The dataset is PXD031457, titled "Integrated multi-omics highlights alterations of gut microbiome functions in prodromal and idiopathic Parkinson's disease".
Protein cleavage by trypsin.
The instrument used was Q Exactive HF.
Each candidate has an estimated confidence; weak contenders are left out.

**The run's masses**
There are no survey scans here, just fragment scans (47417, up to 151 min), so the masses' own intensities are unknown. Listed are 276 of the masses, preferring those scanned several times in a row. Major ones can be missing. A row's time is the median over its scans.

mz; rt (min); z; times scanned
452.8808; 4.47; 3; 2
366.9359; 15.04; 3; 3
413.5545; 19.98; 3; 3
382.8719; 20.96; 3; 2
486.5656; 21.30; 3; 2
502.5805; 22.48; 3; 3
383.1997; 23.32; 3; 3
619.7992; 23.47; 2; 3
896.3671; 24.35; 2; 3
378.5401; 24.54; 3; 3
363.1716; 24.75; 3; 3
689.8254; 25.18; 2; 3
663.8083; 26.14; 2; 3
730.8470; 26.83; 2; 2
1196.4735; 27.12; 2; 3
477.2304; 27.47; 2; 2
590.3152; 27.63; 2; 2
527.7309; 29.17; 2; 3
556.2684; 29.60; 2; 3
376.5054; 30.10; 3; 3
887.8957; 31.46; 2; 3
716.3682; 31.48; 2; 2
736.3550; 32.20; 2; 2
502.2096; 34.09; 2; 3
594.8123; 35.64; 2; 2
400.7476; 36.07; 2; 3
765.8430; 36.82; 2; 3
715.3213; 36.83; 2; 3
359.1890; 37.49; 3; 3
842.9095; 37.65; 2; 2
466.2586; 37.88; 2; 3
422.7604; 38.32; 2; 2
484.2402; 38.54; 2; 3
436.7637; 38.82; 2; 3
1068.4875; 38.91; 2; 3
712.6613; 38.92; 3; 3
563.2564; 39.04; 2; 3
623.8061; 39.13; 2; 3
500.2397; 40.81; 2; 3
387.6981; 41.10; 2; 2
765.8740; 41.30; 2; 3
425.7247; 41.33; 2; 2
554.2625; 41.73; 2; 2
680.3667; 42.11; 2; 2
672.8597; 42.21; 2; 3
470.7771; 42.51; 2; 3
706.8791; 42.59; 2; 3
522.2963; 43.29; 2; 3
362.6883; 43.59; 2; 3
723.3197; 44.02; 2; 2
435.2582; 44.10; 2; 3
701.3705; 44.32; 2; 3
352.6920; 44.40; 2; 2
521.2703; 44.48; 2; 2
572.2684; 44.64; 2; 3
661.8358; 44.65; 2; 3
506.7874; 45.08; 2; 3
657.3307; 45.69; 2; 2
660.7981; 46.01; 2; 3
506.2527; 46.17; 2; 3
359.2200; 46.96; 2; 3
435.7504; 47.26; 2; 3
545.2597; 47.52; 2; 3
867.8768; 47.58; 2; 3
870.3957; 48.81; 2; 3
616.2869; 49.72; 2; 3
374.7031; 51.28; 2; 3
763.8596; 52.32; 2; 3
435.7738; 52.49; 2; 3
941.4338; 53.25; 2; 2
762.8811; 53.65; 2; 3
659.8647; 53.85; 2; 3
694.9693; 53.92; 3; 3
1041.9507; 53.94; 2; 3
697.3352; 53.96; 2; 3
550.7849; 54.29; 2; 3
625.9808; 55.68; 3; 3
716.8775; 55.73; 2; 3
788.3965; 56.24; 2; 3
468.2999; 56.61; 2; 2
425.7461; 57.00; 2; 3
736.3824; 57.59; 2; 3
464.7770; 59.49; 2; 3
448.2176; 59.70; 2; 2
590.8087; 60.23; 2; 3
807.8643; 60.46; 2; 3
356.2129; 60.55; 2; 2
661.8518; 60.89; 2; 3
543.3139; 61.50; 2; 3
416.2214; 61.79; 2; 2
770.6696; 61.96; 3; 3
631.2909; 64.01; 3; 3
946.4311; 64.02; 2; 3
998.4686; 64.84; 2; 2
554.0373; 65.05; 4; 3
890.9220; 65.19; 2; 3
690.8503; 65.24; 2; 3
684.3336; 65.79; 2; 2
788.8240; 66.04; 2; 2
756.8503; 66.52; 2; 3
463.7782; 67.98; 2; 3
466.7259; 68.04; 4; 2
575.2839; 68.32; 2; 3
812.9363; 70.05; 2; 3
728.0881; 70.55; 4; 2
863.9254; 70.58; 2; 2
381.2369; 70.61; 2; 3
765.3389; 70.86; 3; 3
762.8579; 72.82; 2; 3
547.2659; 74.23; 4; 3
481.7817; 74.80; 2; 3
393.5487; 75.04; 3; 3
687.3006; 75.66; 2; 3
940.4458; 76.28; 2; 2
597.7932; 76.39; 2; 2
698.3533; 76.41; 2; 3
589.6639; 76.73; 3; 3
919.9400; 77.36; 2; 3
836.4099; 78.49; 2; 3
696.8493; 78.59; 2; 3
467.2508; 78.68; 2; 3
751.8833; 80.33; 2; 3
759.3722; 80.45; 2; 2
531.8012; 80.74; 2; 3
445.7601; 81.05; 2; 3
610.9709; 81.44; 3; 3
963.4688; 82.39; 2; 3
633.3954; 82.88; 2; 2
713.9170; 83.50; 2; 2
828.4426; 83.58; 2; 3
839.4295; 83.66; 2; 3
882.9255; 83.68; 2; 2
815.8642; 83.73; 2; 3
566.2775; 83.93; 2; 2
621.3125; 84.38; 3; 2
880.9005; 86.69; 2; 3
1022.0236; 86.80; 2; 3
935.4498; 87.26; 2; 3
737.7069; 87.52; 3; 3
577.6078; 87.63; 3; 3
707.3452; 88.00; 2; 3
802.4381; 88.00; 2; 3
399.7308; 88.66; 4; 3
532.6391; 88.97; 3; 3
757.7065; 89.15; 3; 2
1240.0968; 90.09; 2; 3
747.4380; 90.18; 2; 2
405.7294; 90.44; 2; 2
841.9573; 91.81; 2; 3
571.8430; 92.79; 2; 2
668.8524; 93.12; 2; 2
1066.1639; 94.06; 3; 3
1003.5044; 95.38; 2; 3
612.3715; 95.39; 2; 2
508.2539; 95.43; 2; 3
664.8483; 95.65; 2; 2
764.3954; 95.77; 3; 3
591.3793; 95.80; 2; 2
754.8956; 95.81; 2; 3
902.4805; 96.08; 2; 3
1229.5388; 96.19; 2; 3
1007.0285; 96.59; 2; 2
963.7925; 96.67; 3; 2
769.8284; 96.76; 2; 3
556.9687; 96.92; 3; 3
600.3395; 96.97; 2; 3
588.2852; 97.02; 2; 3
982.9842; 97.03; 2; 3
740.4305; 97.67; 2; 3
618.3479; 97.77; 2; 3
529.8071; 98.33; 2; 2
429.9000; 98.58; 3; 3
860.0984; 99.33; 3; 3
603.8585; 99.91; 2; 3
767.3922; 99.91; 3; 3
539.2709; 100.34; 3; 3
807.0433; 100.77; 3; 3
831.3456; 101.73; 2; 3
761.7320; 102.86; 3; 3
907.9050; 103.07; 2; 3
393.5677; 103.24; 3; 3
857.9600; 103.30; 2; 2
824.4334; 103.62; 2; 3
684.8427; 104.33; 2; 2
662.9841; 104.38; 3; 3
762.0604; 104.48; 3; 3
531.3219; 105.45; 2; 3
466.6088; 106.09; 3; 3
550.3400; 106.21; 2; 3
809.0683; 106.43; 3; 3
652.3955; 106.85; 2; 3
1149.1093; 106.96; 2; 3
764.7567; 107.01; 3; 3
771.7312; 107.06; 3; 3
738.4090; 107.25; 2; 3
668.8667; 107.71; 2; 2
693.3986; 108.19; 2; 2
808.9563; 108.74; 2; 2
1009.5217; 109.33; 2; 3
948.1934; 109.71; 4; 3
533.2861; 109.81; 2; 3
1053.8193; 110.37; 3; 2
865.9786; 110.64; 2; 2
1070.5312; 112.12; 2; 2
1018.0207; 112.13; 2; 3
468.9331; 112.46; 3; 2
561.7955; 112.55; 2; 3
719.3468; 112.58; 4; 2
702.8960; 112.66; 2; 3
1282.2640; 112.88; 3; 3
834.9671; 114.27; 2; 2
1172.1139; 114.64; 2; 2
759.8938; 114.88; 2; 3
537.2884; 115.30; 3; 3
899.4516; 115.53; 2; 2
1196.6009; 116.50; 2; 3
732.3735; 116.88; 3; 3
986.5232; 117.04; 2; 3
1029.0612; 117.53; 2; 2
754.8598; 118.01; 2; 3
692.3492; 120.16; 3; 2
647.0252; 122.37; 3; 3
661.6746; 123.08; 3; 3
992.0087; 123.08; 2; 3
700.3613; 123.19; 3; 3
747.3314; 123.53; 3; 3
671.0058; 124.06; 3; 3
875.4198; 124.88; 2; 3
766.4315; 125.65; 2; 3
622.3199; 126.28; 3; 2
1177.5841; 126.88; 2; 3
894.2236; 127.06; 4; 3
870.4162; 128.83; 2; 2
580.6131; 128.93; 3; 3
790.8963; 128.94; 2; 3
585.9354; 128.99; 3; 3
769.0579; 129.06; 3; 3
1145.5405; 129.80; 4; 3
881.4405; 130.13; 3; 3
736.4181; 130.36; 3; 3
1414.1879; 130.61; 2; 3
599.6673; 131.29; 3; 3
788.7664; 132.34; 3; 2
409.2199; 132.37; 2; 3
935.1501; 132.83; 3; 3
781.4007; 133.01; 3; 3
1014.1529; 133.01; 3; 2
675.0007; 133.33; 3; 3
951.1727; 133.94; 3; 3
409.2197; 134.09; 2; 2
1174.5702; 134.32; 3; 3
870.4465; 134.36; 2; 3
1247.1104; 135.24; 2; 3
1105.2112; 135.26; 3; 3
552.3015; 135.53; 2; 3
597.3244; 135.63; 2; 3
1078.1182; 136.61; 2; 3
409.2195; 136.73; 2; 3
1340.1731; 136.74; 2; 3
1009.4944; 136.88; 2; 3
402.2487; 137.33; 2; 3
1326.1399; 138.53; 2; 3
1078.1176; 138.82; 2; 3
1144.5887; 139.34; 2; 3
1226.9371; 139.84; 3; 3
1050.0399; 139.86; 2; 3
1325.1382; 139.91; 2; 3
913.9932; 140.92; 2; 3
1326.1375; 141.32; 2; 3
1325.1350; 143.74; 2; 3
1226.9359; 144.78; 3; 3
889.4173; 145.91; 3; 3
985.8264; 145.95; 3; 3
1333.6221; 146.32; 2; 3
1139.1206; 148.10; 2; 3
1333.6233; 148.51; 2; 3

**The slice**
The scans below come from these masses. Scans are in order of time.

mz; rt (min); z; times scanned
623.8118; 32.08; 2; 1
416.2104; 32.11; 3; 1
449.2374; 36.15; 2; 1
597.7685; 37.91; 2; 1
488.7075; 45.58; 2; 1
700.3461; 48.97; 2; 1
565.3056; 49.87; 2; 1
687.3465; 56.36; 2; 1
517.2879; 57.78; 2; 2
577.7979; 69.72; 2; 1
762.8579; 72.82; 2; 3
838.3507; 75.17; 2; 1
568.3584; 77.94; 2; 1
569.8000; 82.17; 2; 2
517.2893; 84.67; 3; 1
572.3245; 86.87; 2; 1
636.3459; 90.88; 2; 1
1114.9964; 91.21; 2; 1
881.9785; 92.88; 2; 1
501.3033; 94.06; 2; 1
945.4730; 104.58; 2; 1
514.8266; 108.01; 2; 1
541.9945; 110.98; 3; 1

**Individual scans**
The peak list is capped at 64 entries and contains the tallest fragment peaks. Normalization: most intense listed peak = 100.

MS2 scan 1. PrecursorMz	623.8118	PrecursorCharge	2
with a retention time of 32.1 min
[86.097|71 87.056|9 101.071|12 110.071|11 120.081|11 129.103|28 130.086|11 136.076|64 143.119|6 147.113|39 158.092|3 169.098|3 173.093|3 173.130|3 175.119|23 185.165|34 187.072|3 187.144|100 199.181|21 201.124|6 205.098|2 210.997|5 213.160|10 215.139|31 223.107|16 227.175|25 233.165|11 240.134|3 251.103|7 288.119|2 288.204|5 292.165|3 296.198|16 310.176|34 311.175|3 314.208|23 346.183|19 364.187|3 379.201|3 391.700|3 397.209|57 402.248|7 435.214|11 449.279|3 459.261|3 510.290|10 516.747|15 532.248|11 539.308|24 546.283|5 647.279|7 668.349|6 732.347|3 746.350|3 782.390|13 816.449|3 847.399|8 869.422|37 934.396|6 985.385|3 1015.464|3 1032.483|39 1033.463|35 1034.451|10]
Peaks accounted for: y1 = 175.119, y2 = 288.204, y3 = 402.248, y4 = 539.308, y5 = 668.349, y6 = 782.390, y6^2+ = 391.700, y7 = 869.422, y7^2+ = 435.214, y8 = 1032.483, y8^2+ = 516.747, b2 = 215.139, y1-17 = 158.092, y8-17 = 1015.464, a2 = 187.144, int(YS-28) = 223.107, int(YS) = 251.103, int(LYS) = 364.187, imm L/I = 86.097, imm N = 87.056, imm H = 110.071, imm Y = 136.076
Candidate: TLYSNEHNIR
ID confidence: almost certain, 99%

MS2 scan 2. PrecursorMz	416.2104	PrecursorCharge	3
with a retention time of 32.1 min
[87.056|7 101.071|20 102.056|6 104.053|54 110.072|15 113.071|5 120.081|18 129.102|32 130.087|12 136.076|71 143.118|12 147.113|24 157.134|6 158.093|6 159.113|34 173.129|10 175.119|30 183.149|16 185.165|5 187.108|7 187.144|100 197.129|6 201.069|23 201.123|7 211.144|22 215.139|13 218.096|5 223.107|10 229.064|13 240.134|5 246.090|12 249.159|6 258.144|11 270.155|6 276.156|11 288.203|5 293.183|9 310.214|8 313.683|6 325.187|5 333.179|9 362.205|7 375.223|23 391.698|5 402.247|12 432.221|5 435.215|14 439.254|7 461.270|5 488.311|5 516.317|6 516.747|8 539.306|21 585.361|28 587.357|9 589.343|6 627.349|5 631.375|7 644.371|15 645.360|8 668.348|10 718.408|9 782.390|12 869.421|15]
Same neutral mass as scan 1, at another charge and at about the same time. Shared peaks include that scan's y3, y4, y5, y6, y6^2+, y7, y7^2+ and y8^2+.
Peaks accounted for: y1 = 175.119, y2 = 288.203, y3 = 402.247, y4 = 539.306, y4^2+ = 270.155, y5 = 668.348, y6 = 782.390, y6^2+ = 391.698, y7 = 869.421, y7^2+ = 435.215, y8^2+ = 516.747, b2 = 215.139, y1-17 = 158.093, b2-18 = 197.129, a2 = 187.144, imm N = 87.056, imm E = 102.056, imm H = 110.072, imm Y = 136.076
Candidate: TLYSNEHNIR
ID confidence: almost certain, 99%

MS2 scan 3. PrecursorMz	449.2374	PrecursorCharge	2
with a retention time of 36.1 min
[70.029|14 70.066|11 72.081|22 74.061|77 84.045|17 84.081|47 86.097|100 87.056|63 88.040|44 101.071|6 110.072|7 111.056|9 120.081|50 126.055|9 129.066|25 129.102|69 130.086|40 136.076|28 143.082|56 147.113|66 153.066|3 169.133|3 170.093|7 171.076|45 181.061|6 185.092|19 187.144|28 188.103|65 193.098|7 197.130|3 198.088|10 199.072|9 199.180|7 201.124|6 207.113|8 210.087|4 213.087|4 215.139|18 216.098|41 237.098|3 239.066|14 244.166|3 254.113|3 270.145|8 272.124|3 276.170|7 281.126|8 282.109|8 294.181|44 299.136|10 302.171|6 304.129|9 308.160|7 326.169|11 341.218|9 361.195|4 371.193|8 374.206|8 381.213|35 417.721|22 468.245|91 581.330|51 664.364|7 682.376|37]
Peaks accounted for: y1 = 147.113, y2 = 294.181, y3 = 381.213, y4 = 468.245, y5 = 581.330, y6 = 682.376, b2 = 216.098, y1-18 = 129.102, y1-17 = 130.086, y2-18 = 276.170, y6-18 = 664.364, b2-18 = 198.088, b2-17 = 199.072, b3-18 = 299.136, a1 = 87.056, a2 = 188.103, int(TI-28) = 187.144, int(TI-18) = 197.130, int(IS) = 201.124, int(TI) = 215.139, int(TIS) = 302.171, imm T = 74.061, imm K-17 = 84.081, imm L/I = 86.097, imm F = 120.081
Candidate: NTTISSFK
ID confidence: almost certain, 99%

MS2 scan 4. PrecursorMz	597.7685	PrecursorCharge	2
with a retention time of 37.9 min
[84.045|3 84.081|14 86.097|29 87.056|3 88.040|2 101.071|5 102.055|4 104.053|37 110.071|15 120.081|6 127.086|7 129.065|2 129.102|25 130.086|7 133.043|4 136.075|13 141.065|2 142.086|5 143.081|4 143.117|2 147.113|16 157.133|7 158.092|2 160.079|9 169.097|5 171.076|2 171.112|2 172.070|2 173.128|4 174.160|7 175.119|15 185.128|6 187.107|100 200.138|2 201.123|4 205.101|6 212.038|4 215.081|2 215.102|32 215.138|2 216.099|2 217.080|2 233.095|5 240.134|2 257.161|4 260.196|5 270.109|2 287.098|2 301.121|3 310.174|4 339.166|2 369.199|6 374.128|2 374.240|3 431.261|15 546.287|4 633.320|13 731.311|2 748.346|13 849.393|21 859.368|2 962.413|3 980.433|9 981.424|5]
Peaks accounted for: y1 = 147.113, y2 = 260.196, y3 = 374.240, y4 = 431.261, y5 = 546.287, y6 = 633.320, y7 = 748.346, y8 = 849.393, y9 = 980.433, b2 = 215.102, y1-18 = 129.102, y1-17 = 130.086, a1 = 88.040, a2 = 187.107, int(GN) = 172.070, int(MT-28) = 205.101, int(TD) = 217.080, int(MT) = 233.095, int(DGN) = 287.098, int(SDGN) = 374.128, imm K-17 = 84.081, imm L/I = 86.097, imm N = 87.056, imm M = 104.053
Candidate: DVMTDSDGNLK
ID confidence: almost certain, 99%

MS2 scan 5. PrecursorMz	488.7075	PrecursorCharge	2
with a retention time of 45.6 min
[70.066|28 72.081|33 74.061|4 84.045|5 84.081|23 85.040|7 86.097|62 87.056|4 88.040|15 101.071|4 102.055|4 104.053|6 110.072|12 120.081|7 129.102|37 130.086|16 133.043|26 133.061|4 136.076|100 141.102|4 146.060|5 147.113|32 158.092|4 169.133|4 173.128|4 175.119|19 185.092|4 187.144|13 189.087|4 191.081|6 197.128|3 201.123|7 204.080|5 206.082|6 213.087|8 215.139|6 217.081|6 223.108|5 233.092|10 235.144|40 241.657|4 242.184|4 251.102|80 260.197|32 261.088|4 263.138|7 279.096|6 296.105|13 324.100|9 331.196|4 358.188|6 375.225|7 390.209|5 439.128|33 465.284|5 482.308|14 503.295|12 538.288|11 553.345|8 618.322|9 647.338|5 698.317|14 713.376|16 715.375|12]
Peaks accounted for: y1 = 147.113, y2 = 260.197, y3 = 375.225, y4 = 538.288, y5 = 698.317, b2 = 279.096, b3 = 439.128, y1-18 = 129.102, y1-17 = 130.086, y2-18 = 242.184, b2-18 = 261.088, a1 = 88.040, a2 = 251.102, int(YC(+57.02)-28) = 296.105, int(YC(+57.02)) = 324.100, imm K-17 = 84.081, imm L/I = 86.097, imm C(cam) = 133.043, imm Y = 136.076
Candidate: DYC(+57.02)YDLK
ID confidence: almost certain, 98%

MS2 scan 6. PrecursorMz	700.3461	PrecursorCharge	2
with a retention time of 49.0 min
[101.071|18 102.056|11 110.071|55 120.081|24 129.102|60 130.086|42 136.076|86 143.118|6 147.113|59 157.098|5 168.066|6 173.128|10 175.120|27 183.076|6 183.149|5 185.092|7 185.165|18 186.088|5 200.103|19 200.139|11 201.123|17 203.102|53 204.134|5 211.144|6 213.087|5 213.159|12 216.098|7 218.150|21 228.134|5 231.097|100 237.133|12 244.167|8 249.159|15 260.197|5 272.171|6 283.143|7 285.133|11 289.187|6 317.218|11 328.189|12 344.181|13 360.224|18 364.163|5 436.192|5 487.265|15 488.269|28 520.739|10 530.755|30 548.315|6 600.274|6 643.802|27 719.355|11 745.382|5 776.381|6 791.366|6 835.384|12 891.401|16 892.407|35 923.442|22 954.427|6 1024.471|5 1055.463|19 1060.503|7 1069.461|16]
Peaks accounted for: y1 = 147.113, y2 = 218.150, y3 = 289.187, y4 = 360.224, y8 = 776.381, y9 = 923.442, y10 = 1060.503, y10^2+ = 530.755, y12^2+ = 643.802, b2 = 211.144, b9^2+ = 520.739, y1-18 = 129.102, y1-17 = 130.086, y2-18 = 200.139, y2-17 = 201.123, a2 = 183.149, int(PEH) = 364.163, imm E = 102.056, imm H = 110.071, imm F = 120.081
Candidate: IPEHFDSVDAAAK
ID confidence: almost certain, 99%

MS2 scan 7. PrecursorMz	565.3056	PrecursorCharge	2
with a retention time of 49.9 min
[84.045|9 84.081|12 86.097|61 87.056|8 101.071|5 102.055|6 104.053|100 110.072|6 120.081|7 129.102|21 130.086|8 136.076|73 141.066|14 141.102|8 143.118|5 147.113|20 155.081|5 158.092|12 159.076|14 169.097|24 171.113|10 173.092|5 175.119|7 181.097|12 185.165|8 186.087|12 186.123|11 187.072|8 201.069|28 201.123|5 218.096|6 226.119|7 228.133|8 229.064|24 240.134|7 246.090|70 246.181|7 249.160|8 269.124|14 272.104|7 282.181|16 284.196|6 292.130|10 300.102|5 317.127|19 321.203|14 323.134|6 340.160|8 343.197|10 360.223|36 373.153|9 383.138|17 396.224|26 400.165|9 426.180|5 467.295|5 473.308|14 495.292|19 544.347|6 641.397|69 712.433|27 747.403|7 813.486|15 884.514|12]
Peaks accounted for: y1 = 147.113, y2 = 246.181, y3 = 360.223, y4 = 473.308, y5 = 544.347, y6 = 641.397, y6^2+ = 321.203, y7 = 712.433, y8 = 813.486, y9 = 884.514, b2 = 246.090, b3 = 317.127, y1-18 = 129.102, y1-17 = 130.086, y3-17 = 343.197, b2-17 = 229.064, b3-17 = 300.102, b4-18 = 400.165, a2 = 218.096, int(AP-28) = 141.102, int(AT-18) = 155.081, int(NA-28) = 158.092, int(AP) = 169.097, int(AT) = 173.092, int(NA) = 186.087, int(IN) = 228.133, int(APA) = 240.134, int(PAI) = 282.181, int(PAIN) = 396.224, int(PAINV) = 495.292, imm K-17 = 84.081, imm L/I = 86.097, imm N = 87.056, imm M = 104.053
Candidate: MNATAPAINVK
ID confidence: almost certain, 99%

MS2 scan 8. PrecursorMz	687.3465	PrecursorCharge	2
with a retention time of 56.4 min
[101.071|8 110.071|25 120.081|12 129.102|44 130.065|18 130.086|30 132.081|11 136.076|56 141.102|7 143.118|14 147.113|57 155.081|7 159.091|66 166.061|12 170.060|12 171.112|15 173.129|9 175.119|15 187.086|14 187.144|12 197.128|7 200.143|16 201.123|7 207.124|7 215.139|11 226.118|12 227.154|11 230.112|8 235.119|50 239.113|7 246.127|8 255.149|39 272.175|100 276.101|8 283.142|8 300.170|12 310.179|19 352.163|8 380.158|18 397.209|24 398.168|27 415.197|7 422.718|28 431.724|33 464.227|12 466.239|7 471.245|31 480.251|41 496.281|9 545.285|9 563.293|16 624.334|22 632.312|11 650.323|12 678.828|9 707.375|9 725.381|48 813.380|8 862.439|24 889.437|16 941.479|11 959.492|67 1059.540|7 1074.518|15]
Peaks accounted for: y1 = 147.113, y2 = 310.179, y3 = 397.209, y4 = 496.281, y6 = 624.334, y7 = 725.381, y8 = 862.439, y8^2+ = 431.724, y9 = 959.492, y9^2+ = 480.251, y10 = 1074.518, b2 = 300.170, b3 = 415.197, y1-18 = 129.102, y1-17 = 130.086, y7-18 = 707.375, y8-18^2+ = 422.718, y9-18 = 941.479, y9-18^2+ = 471.245, a2 = 272.175, precursor-17^2+ = 678.828, int(AV-28) = 143.118, int(AV) = 171.112, int(PH-28) = 207.124, int(TGA) = 230.112, int(PH) = 235.119, int(HT) = 239.113, int(PHTGA) = 464.227, int(PHTGAV) = 563.293, imm H = 110.071, imm Y = 136.076, imm W = 159.091
Candidate: WIDPHTGAVSYK
ID confidence: almost certain, 99%

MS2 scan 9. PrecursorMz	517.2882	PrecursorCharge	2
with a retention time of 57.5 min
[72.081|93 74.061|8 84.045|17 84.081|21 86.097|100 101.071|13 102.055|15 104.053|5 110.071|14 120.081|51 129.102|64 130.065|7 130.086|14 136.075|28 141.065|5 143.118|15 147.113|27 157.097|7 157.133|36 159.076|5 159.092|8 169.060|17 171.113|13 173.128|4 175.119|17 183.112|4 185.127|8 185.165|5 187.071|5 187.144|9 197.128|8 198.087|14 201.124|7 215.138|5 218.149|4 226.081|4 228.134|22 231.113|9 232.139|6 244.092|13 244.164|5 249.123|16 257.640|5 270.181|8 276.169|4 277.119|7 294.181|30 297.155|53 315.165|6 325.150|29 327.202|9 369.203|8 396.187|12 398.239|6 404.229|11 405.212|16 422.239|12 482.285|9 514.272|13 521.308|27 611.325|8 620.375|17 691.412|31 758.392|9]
Peaks accounted for: y1 = 147.113, y2 = 294.181, y3 = 422.239, y4 = 521.308, y5 = 620.375, y6 = 691.412, b2 = 187.071, b3 = 244.092, y1-18 = 129.102, y1-17 = 130.086, y2-18 = 276.169, y3-18 = 404.229, y3-17 = 405.212, b2-18 = 169.060, b3-18 = 226.081, b4-18 = 325.150, b5-18 = 396.187, a1 = 102.055, a2 = 159.076, int(GVA) = 228.134, int(VAV) = 270.181, int(VVQ) = 327.202, int(AVVQ) = 398.239, imm V = 72.081, imm E-18 = 84.045, imm K-17 = 84.081, imm Q = 101.071, imm F = 120.081
Candidate: EGGVAVVQFK
ID confidence: almost certain, 99%

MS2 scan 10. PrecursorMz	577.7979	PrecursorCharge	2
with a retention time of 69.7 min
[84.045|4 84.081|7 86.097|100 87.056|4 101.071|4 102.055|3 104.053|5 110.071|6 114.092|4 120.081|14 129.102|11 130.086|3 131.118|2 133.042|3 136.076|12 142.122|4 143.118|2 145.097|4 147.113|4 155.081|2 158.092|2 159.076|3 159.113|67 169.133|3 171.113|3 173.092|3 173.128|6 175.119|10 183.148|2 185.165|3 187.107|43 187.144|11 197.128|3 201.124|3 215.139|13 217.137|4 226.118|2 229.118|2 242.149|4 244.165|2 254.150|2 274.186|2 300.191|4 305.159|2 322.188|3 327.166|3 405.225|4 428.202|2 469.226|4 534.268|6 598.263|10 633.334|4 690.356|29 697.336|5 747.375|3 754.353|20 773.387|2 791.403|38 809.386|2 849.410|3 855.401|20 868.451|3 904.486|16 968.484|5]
Peaks accounted for: y1 = 175.119, y2 = 322.188, y3 = 469.226, y4 = 598.263, y5 = 697.336, y6 = 754.353, y7 = 855.401, y7^2+ = 428.202, y8 = 968.484, b2 = 187.107, b3 = 300.191, y1-17 = 158.092, y2-17 = 305.159, y3-64 = 405.225, y4-64 = 534.268, y5-64 = 633.334, y6-64 = 690.356, y7-64 = 791.403, y8-64 = 904.486, a2 = 159.113, int(TG) = 159.076, int(IT-28) = 187.144, int(IT-18) = 197.128, int(VE-28) = 201.124, int(IT) = 215.139, int(VE) = 229.118, imm E-18 = 84.045, imm L/I = 86.097, imm E = 102.055, imm M = 104.053, imm F = 120.081
Candidate: SVITGVEM(+15.99)FR
ID confidence: almost certain, 99%

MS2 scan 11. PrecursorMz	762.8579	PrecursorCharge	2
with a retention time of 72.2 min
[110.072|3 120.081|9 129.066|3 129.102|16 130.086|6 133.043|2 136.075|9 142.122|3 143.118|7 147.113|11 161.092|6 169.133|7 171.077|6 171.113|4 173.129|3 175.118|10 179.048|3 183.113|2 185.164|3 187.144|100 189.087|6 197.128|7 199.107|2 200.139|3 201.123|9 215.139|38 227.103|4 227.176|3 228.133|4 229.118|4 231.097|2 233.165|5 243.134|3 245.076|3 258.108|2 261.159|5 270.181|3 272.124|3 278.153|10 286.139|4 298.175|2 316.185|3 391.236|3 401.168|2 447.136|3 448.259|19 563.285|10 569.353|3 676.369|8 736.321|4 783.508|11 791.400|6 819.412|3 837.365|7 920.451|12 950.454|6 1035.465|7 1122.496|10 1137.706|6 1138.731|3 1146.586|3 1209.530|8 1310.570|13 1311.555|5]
Peaks accounted for: y1 = 147.113, y2 = 278.153, y3 = 391.236, y4 = 448.259, y5 = 563.285, y6 = 676.369, y7 = 791.400, y9 = 1035.465, y10 = 1122.496, y11 = 1209.530, y12 = 1310.570, b2 = 215.139, b3 = 316.185, y1-18 = 129.102, y1-17 = 130.086, b2-18 = 197.128, b3-18 = 298.175, a2 = 187.144, int(GL-28) = 143.118, int(TS-28) = 161.092, int(TS-18) = 171.077, int(GL) = 171.113, int(TS) = 189.087, int(DI-28) = 201.123, int(DI) = 229.118, int(DE) = 245.076, int(IDG) = 286.139, int(DIDG) = 401.168, int(SDED) = 447.136
Candidate: TLTSSDEDIDGLMK
ID confidence: almost certain, 99%

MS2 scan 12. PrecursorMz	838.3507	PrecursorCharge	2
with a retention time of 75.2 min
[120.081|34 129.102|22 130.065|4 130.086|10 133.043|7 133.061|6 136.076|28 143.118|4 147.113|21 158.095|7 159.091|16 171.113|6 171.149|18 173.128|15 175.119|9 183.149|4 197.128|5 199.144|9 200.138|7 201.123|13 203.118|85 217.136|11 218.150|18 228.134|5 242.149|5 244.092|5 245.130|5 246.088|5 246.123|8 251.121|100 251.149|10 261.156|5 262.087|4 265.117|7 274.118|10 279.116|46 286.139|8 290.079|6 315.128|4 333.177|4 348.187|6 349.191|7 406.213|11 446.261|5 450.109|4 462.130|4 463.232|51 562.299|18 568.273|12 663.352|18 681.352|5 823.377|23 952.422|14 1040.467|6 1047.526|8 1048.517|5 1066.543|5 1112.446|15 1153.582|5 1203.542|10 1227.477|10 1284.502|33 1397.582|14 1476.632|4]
Peaks accounted for: y1 = 147.113, y2 = 218.150, y3 = 349.191, y4 = 406.213, y5 = 463.232, y6 = 562.299, y7 = 663.352, y8 = 823.377, y9 = 952.422, y10 = 1112.446, y11 = 1227.477, y12 = 1284.502, y13 = 1397.582, b2 = 279.116, y1-18 = 129.102, y1-17 = 130.086, y2-18 = 200.138, y2-17 = 201.123, a2 = 251.121, int(LG-28) = 143.118, int(LG) = 171.113, int(ML-28) = 217.136, int(ML) = 245.130, int(GGM) = 246.088, int(C(+57.02)T) = 262.087, int(LGD) = 286.139, int(C(+57.02)E) = 290.079, int(C(+57.02)EC(+57.02)) = 450.109, int(GDC(+57.02)E) = 462.130, imm F = 120.081, imm C(cam) = 133.043
Candidate: FMLGDC(+57.02)EC(+57.02)TVGGMAK
ID confidence: almost certain, 99%

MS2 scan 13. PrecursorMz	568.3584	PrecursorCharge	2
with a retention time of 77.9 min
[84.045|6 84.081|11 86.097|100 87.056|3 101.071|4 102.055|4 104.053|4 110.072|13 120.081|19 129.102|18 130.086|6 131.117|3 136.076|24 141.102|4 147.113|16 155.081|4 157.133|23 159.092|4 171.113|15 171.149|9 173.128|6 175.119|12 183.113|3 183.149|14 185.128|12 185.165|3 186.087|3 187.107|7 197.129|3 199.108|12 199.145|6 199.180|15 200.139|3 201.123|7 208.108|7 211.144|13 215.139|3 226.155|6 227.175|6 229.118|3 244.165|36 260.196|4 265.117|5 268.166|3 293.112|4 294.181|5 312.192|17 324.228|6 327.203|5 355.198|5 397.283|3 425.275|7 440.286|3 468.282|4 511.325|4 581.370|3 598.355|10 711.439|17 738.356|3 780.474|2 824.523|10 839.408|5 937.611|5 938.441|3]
Peaks accounted for: y1 = 147.113, y2 = 244.165, y5 = 511.325, y6 = 598.355, y7 = 711.439, y8 = 824.523, y9 = 937.611, b2 = 199.108, b3 = 312.192, b4 = 425.275, y1-18 = 129.102, y1-17 = 130.086, y2-18 = 226.155, b3-18 = 294.181, a2 = 171.113, a4 = 397.283, int(GP) = 155.081, int(IS-28) = 173.128, int(IS-18) = 183.113, int(PL-28) = 183.149, int(LI-28) = 199.180, int(IS) = 201.123, int(PL) = 211.144, int(LI) = 227.175, int(GPI) = 268.166, int(PLI) = 324.228, int(ISGP) = 355.198, imm K-17 = 84.081, imm L/I = 86.097
Candidate: TPLIISGPIPK
ID confidence: almost certain, 99%

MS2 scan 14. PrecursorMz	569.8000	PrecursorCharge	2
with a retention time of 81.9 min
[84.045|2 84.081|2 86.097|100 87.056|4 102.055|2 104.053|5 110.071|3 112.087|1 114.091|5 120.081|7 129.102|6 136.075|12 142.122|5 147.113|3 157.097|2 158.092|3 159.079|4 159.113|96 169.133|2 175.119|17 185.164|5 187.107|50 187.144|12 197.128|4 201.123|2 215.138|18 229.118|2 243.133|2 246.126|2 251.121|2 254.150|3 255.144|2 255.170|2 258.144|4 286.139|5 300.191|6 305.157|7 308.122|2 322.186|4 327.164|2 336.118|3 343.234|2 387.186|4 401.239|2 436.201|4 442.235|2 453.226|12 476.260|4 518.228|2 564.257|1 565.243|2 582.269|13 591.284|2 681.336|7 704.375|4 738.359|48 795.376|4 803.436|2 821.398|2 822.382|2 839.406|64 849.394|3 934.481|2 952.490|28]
Compared with scan 10, the neutral mass is about 16.00 Da lighter. Recurring here: that scan's b2, b3, y1 and y2. Moved by the same mass: scan 10's y3 to 453.226, y4 to 582.269, y5 to 681.336, y6 to 738.359, y7 to 839.406.
Peaks accounted for: y1 = 175.119, y2 = 322.186, y3 = 453.226, y4 = 582.269, y5 = 681.336, y6 = 738.359, y7 = 839.406, y8 = 952.490, b2 = 187.107, b3 = 300.191, b4 = 401.239, y1-17 = 158.092, y2-17 = 305.157, y3-17 = 436.201, y4-18 = 564.257, y4-17 = 565.243, y7-18 = 821.398, y7-17 = 822.382, y8-18 = 934.481, a2 = 159.113, int(GV-28) = 129.102, int(GV) = 157.097, int(IT-28) = 187.144, int(IT-18) = 197.128, int(VE-28) = 201.123, int(IT) = 215.138, int(VE) = 229.118, int(TGV) = 258.144, int(GVE) = 286.139, int(TGVE) = 387.186, imm E-18 = 84.045, imm L/I = 86.097, imm E = 102.055, imm M = 104.053, imm R-17 = 112.087, imm F = 120.081
Candidate: SVITGVEMFR
ID confidence: almost certain, 99%

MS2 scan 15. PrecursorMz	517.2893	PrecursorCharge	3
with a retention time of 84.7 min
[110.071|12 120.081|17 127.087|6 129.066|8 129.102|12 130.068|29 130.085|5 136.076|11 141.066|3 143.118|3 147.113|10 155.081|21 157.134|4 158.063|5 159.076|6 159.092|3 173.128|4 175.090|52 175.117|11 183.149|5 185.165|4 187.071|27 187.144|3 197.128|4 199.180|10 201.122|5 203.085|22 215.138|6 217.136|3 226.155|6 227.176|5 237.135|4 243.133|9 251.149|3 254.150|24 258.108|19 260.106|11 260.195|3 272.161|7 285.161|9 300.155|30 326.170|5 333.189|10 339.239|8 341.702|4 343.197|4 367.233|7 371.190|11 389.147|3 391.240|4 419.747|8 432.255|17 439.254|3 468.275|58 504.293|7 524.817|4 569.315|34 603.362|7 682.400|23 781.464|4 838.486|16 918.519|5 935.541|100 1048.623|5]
Peaks accounted for: y1 = 175.117, y3 = 333.189, y4 = 432.255, y5 = 569.315, y5^2+ = 285.161, y6 = 682.400, y6^2+ = 341.702, y7 = 781.464, y7^2+ = 391.240, y8 = 838.486, y8^2+ = 419.747, y9 = 935.541, y9^2+ = 468.275, y10 = 1048.623, y10^2+ = 524.817, b2 = 203.085, b3 = 260.106, b4 = 389.147, y9-17 = 918.519, a2 = 175.090, int(PG-28) = 127.087, int(AG) = 129.066, int(SA-18) = 141.066, int(PG) = 155.081, int(SA) = 159.076, int(GE) = 187.071, int(LL-28) = 199.180, int(EL-28) = 215.138, int(LL) = 227.176, int(HV) = 237.135, int(EL) = 243.133, int(LH) = 251.149, int(PGV) = 254.150, int(AGE) = 258.108, int(GEL) = 300.155, int(LPGV) = 367.233, int(AGEL) = 371.190, int(PGVLH) = 504.293, int(PGVLHV) = 603.362, imm H = 110.071
Candidate: MAGELLPGVLHVSAR
ID confidence: almost certain, 99%

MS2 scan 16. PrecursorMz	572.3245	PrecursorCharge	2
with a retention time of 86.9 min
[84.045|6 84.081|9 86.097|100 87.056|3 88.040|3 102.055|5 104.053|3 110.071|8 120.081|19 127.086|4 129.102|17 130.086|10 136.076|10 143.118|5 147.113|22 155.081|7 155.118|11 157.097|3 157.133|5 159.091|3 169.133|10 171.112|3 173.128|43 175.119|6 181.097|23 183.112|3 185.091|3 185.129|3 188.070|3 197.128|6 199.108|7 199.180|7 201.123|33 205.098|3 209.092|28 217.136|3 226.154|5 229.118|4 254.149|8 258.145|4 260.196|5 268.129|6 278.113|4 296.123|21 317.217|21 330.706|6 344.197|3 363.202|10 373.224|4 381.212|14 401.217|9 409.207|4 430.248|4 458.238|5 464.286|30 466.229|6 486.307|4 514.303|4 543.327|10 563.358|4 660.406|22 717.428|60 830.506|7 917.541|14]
Peaks accounted for: y1 = 147.113, y2 = 260.196, y3 = 317.217, y4 = 464.286, y5 = 563.358, y6 = 660.406, y6^2+ = 330.706, y7 = 717.428, y8 = 830.506, y9 = 917.541, y1-18 = 129.102, y1-17 = 130.086, b2-18 = 209.092, b3-18 = 296.123, b4-18 = 409.207, b5-18 = 466.229, a1 = 102.055, a2 = 199.108, int(GP-28) = 127.086, int(LG-28) = 143.118, int(GP) = 155.081, int(PS-28) = 157.097, int(PV-28) = 169.133, int(LG) = 171.112, int(SL-28) = 173.128, int(SL-18) = 183.112, int(PS) = 185.091, int(PV) = 197.128, int(SL) = 201.123, int(FG) = 205.098, int(GPV) = 254.149, int(SLG) = 258.145, int(PVF) = 344.197, int(GPVF) = 401.217, int(PVFGI) = 514.303, imm E-18 = 84.045, imm K-17 = 84.081, imm L/I = 86.097, imm F = 120.081
Candidate: EPSLGPVFGIK
ID confidence: almost certain, 99%

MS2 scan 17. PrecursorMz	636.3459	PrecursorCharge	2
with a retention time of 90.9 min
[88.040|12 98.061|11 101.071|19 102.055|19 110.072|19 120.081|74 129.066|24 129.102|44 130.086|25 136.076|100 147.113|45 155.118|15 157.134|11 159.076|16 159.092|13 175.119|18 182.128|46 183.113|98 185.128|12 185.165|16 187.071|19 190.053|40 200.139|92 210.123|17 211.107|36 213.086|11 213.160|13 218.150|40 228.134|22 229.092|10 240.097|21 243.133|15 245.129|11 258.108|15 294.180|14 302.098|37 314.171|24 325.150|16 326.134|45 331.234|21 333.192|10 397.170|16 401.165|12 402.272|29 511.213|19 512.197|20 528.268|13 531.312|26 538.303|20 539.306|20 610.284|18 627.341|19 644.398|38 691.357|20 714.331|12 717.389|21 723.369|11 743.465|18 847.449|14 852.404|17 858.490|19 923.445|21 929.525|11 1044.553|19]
Peaks accounted for: y1 = 147.113, y2 = 218.150, y3 = 331.234, y4 = 402.272, y5 = 531.312, y6 = 644.398, y7 = 743.465, y8 = 858.490, y9 = 929.525, y10 = 1044.553, b2 = 228.134, y1-18 = 129.102, y1-17 = 130.086, b2-18 = 210.123, b2-17 = 211.107, b3-18 = 325.150, b3-17 = 326.134, b4-17 = 397.170, b5-18 = 511.213, b5-17 = 512.197, b6-18 = 610.284, b7-18 = 723.369, b8-18 = 852.404, b9-18 = 923.445, a1 = 101.071, a2 = 200.139, precursor-18^2+ = 627.341, int(AL-28) = 157.134, int(DA-28) = 159.076, int(AL) = 185.128, int(VL-28) = 185.165, int(DA) = 187.071, int(VL) = 213.160, int(LE) = 243.133, int(DAD) = 302.098, int(LEA) = 314.171, int(VDAD) = 401.165, imm D = 88.040, imm E = 102.055
Candidate: QVDADVLEALAK
ID confidence: almost certain, 99%

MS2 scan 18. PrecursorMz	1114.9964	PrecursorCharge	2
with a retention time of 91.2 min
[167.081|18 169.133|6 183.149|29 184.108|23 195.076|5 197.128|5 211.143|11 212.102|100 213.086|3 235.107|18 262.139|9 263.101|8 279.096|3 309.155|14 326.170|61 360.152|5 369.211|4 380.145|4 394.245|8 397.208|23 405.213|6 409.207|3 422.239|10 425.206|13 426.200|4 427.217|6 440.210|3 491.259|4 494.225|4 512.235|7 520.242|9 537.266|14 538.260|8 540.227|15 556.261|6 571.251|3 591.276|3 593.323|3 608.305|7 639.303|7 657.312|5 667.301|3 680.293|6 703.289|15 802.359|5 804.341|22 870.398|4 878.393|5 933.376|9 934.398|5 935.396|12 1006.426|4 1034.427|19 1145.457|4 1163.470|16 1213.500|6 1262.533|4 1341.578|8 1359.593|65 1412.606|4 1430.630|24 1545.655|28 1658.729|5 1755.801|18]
Peaks accounted for: y2 = 262.139, y3 = 425.206, y4 = 540.227, y5 = 703.289, y6 = 804.341, y7 = 933.376, y8 = 1034.427, y9 = 1163.470, y10 = 1262.533, y11 = 1359.593, y11^2+ = 680.293, y12 = 1430.630, y13 = 1545.655, y14 = 1658.729, y15 = 1755.801, y15^2+ = 878.393, b2 = 263.101, b3 = 360.152, b5 = 571.251, b8 = 870.398, y9-18 = 1145.457, y11-18 = 1341.578, y12-18 = 1412.606, b6-17 = 667.301, a2 = 235.107, int(PV-28) = 169.133, int(PI-28) = 183.149, int(PN-28) = 184.108, int(PV) = 197.128, int(PI) = 211.143, int(PN) = 212.102, int(YD) = 279.096, int(PNP) = 309.155, int(PID) = 326.170, int(TYD) = 380.145, int(PIDA) = 397.208, int(PNPI) = 422.239, int(PVET) = 427.217, int(NPID) = 440.210, int(PNPID) = 537.266, int(PVETE) = 556.261, int(PIDAPV) = 593.323, int(PNPIDA) = 608.305
Candidate: DFPNPIDAPVETETYDYDK
ID confidence: almost certain, 99%

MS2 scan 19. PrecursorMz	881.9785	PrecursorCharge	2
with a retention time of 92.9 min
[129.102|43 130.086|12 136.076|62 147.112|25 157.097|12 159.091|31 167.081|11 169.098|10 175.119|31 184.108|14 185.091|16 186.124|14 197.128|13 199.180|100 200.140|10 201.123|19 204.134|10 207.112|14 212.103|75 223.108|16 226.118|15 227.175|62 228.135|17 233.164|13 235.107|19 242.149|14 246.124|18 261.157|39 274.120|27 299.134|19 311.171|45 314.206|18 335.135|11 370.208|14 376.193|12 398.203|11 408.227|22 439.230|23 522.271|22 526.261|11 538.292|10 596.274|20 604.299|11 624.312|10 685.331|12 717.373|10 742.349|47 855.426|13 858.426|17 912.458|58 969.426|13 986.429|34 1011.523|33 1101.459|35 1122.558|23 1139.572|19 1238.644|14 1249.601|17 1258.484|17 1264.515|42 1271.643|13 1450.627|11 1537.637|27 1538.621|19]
Peaks accounted for: y1 = 147.112, y2 = 261.157, y3 = 408.227, y4 = 522.271, y5 = 685.331, y6 = 742.349, y7 = 855.426, y8 = 912.458, y9 = 1011.523, y10 = 1139.572, y11 = 1238.644, b2 = 227.175, b3 = 314.206, y1-18 = 129.102, y1-17 = 130.086, y10-17 = 1122.558, a2 = 199.180, int(GIG) = 228.135, int(SPN) = 299.134, int(PNV) = 311.171, int(GYN) = 335.135, int(SPNV) = 398.203, int(PNVQ) = 439.230, imm Y = 136.076
Candidate: LLSPNVQVGIGYNFNK
ID confidence: almost certain, 99%
Probably mixed in: LISWYDNEFGYSNR (2+), giving y1 = 175.119, y3 = 376.193, y5 = 596.274, y8 = 986.429, y9 = 1101.459, y10 = 1264.515, y12 = 1537.637

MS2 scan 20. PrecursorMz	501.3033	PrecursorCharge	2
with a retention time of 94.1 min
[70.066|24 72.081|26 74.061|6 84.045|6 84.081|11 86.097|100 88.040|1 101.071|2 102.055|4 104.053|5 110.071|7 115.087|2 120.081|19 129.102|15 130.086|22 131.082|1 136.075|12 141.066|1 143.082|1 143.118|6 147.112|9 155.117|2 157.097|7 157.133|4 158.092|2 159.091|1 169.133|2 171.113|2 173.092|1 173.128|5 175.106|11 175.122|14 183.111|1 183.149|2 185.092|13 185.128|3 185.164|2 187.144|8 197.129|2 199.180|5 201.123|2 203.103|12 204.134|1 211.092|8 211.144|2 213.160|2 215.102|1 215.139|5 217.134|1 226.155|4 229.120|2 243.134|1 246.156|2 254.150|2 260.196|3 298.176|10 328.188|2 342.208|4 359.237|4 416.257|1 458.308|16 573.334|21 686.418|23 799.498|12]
Peaks accounted for: y1 = 175.122, y2 = 246.156, y3 = 359.237, y4 = 458.308, y5 = 573.334, y6 = 686.418, y7 = 799.498, b2 = 203.103, y1-17 = 158.092, y3-17 = 342.208, b2-18 = 185.092, b3-18 = 298.176, a1 = 74.061, a2 = 175.106, int(LA-28) = 157.133, int(LA) = 185.128, int(VL-28) = 185.164, int(TI-28) = 187.144, int(TI-18) = 197.129, int(LD-28) = 201.123, int(VL) = 213.160, int(DV) = 215.102, int(TI) = 215.139, int(LD) = 229.120, int(LDV) = 328.188, imm V = 72.081, imm L/I = 86.097, imm D = 88.040
Candidate: TTILDVLAR
ID confidence: almost certain, 99%

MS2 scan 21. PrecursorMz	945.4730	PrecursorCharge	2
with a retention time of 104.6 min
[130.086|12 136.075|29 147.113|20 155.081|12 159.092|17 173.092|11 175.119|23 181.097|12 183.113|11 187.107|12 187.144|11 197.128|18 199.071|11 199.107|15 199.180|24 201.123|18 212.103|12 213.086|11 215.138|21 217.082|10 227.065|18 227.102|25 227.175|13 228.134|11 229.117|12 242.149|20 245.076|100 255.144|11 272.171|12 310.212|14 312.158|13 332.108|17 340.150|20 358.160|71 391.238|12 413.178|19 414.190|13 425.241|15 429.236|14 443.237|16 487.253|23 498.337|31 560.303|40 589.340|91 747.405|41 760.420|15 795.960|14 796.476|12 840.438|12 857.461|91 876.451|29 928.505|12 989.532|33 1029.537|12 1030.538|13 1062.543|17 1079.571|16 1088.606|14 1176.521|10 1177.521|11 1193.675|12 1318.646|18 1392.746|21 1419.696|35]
Peaks accounted for: y1 = 147.113, y3 = 391.238, y5 = 589.340, y7 = 747.405, y8 = 876.451, y9 = 989.532, y10 = 1088.606, y12 = 1318.646, y13 = 1419.696, b2 = 245.076, b3 = 358.160, y1-17 = 130.086, b2-18 = 227.065, b3-18 = 340.150, a2 = 217.082, int(TDD) = 332.108
Candidate: EDLITDDVLEGTPTMLK
ID confidence: almost certain, 99%

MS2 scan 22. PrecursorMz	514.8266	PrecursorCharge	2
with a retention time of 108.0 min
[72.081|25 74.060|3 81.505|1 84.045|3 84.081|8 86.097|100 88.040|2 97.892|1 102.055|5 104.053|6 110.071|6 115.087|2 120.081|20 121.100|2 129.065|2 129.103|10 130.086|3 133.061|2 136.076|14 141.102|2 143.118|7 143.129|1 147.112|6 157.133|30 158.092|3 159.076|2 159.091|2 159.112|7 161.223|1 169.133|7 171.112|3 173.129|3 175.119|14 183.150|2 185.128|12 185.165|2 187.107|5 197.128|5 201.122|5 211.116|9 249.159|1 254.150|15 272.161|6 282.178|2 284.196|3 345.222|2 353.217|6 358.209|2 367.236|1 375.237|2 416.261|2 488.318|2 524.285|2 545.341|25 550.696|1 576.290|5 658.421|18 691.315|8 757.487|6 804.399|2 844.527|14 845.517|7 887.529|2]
Peaks accounted for: y1 = 175.119, y3 = 375.237, y4 = 488.318, y5 = 545.341, y6 = 658.421, y7 = 757.487, y8 = 844.527, b2 = 185.128, b3 = 272.161, y1-17 = 158.092, y3-17 = 358.209, b3-18 = 254.150, b4-18 = 353.217, a2 = 157.133, int(LG-28) = 143.118, int(SV-28) = 159.112, int(LG) = 171.112, int(LS-28) = 173.129, int(SV) = 187.107, int(LS) = 201.122, int(LGL) = 284.196, imm V = 72.081, imm L/I = 86.097
Candidate: ALSVLGLLSR
ID confidence: almost certain, 99%

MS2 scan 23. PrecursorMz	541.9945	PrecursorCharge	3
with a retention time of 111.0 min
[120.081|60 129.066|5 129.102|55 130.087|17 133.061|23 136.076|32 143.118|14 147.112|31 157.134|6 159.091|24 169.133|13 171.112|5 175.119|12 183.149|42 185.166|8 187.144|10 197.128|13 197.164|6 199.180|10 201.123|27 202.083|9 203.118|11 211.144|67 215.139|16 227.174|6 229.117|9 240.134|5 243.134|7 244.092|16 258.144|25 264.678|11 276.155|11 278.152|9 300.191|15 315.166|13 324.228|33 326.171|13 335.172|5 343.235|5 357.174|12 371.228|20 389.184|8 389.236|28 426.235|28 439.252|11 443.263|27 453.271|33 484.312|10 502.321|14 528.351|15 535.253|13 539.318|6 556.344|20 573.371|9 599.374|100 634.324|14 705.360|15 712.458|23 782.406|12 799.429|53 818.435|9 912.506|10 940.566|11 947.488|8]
Peaks accounted for: y1 = 147.112, y2 = 276.155, y3 = 389.236, y4 = 502.321, y5 = 599.374, y5^2+ = 300.191, y6 = 712.458, y8 = 940.566, b4 = 443.263, b5 = 556.344, b7 = 799.429, b8 = 912.506, y1-18 = 129.102, y1-17 = 130.087, y2-18 = 258.144, y3-18 = 371.228, y4-18 = 484.312, b4-17 = 426.235, b5-17 = 539.318, b7-17 = 782.406, a5 = 528.351, int(ISN) = 315.166, int(ILP) = 324.228, int(IQD) = 357.174, int(DILP) = 439.252, int(PLLE) = 453.271
Candidate: KISNIQDILPLLEK
ID confidence: almost certain, 99%

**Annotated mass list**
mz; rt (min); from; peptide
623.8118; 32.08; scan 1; TLYSNEHNIR
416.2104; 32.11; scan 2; TLYSNEHNIR
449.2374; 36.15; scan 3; NTTISSFK
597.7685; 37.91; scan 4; DVMTDSDGNLK
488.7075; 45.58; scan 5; DYC(+57.02)YDLK
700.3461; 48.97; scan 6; IPEHFDSVDAAAK
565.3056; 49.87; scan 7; MNATAPAINVK
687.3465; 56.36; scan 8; WIDPHTGAVSYK
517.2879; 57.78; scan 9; EGGVAVVQFK
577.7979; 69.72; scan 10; SVITGVEM(+15.99)FR
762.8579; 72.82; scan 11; TLTSSDEDIDGLMK
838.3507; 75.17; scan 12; FMLGDC(+57.02)EC(+57.02)TVGGMAK
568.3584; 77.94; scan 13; TPLIISGPIPK
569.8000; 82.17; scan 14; SVITGVEMFR
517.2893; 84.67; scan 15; MAGELLPGVLHVSAR
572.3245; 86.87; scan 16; EPSLGPVFGIK
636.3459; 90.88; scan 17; QVDADVLEALAK
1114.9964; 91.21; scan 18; DFPNPIDAPVETETYDYDK
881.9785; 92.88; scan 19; LLSPNVQVGIGYNFNK
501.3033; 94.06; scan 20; TTILDVLAR
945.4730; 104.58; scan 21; EDLITDDVLEGTPTMLK
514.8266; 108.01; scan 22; ALSVLGLLSR
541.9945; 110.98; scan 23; KISNIQDILPLLEK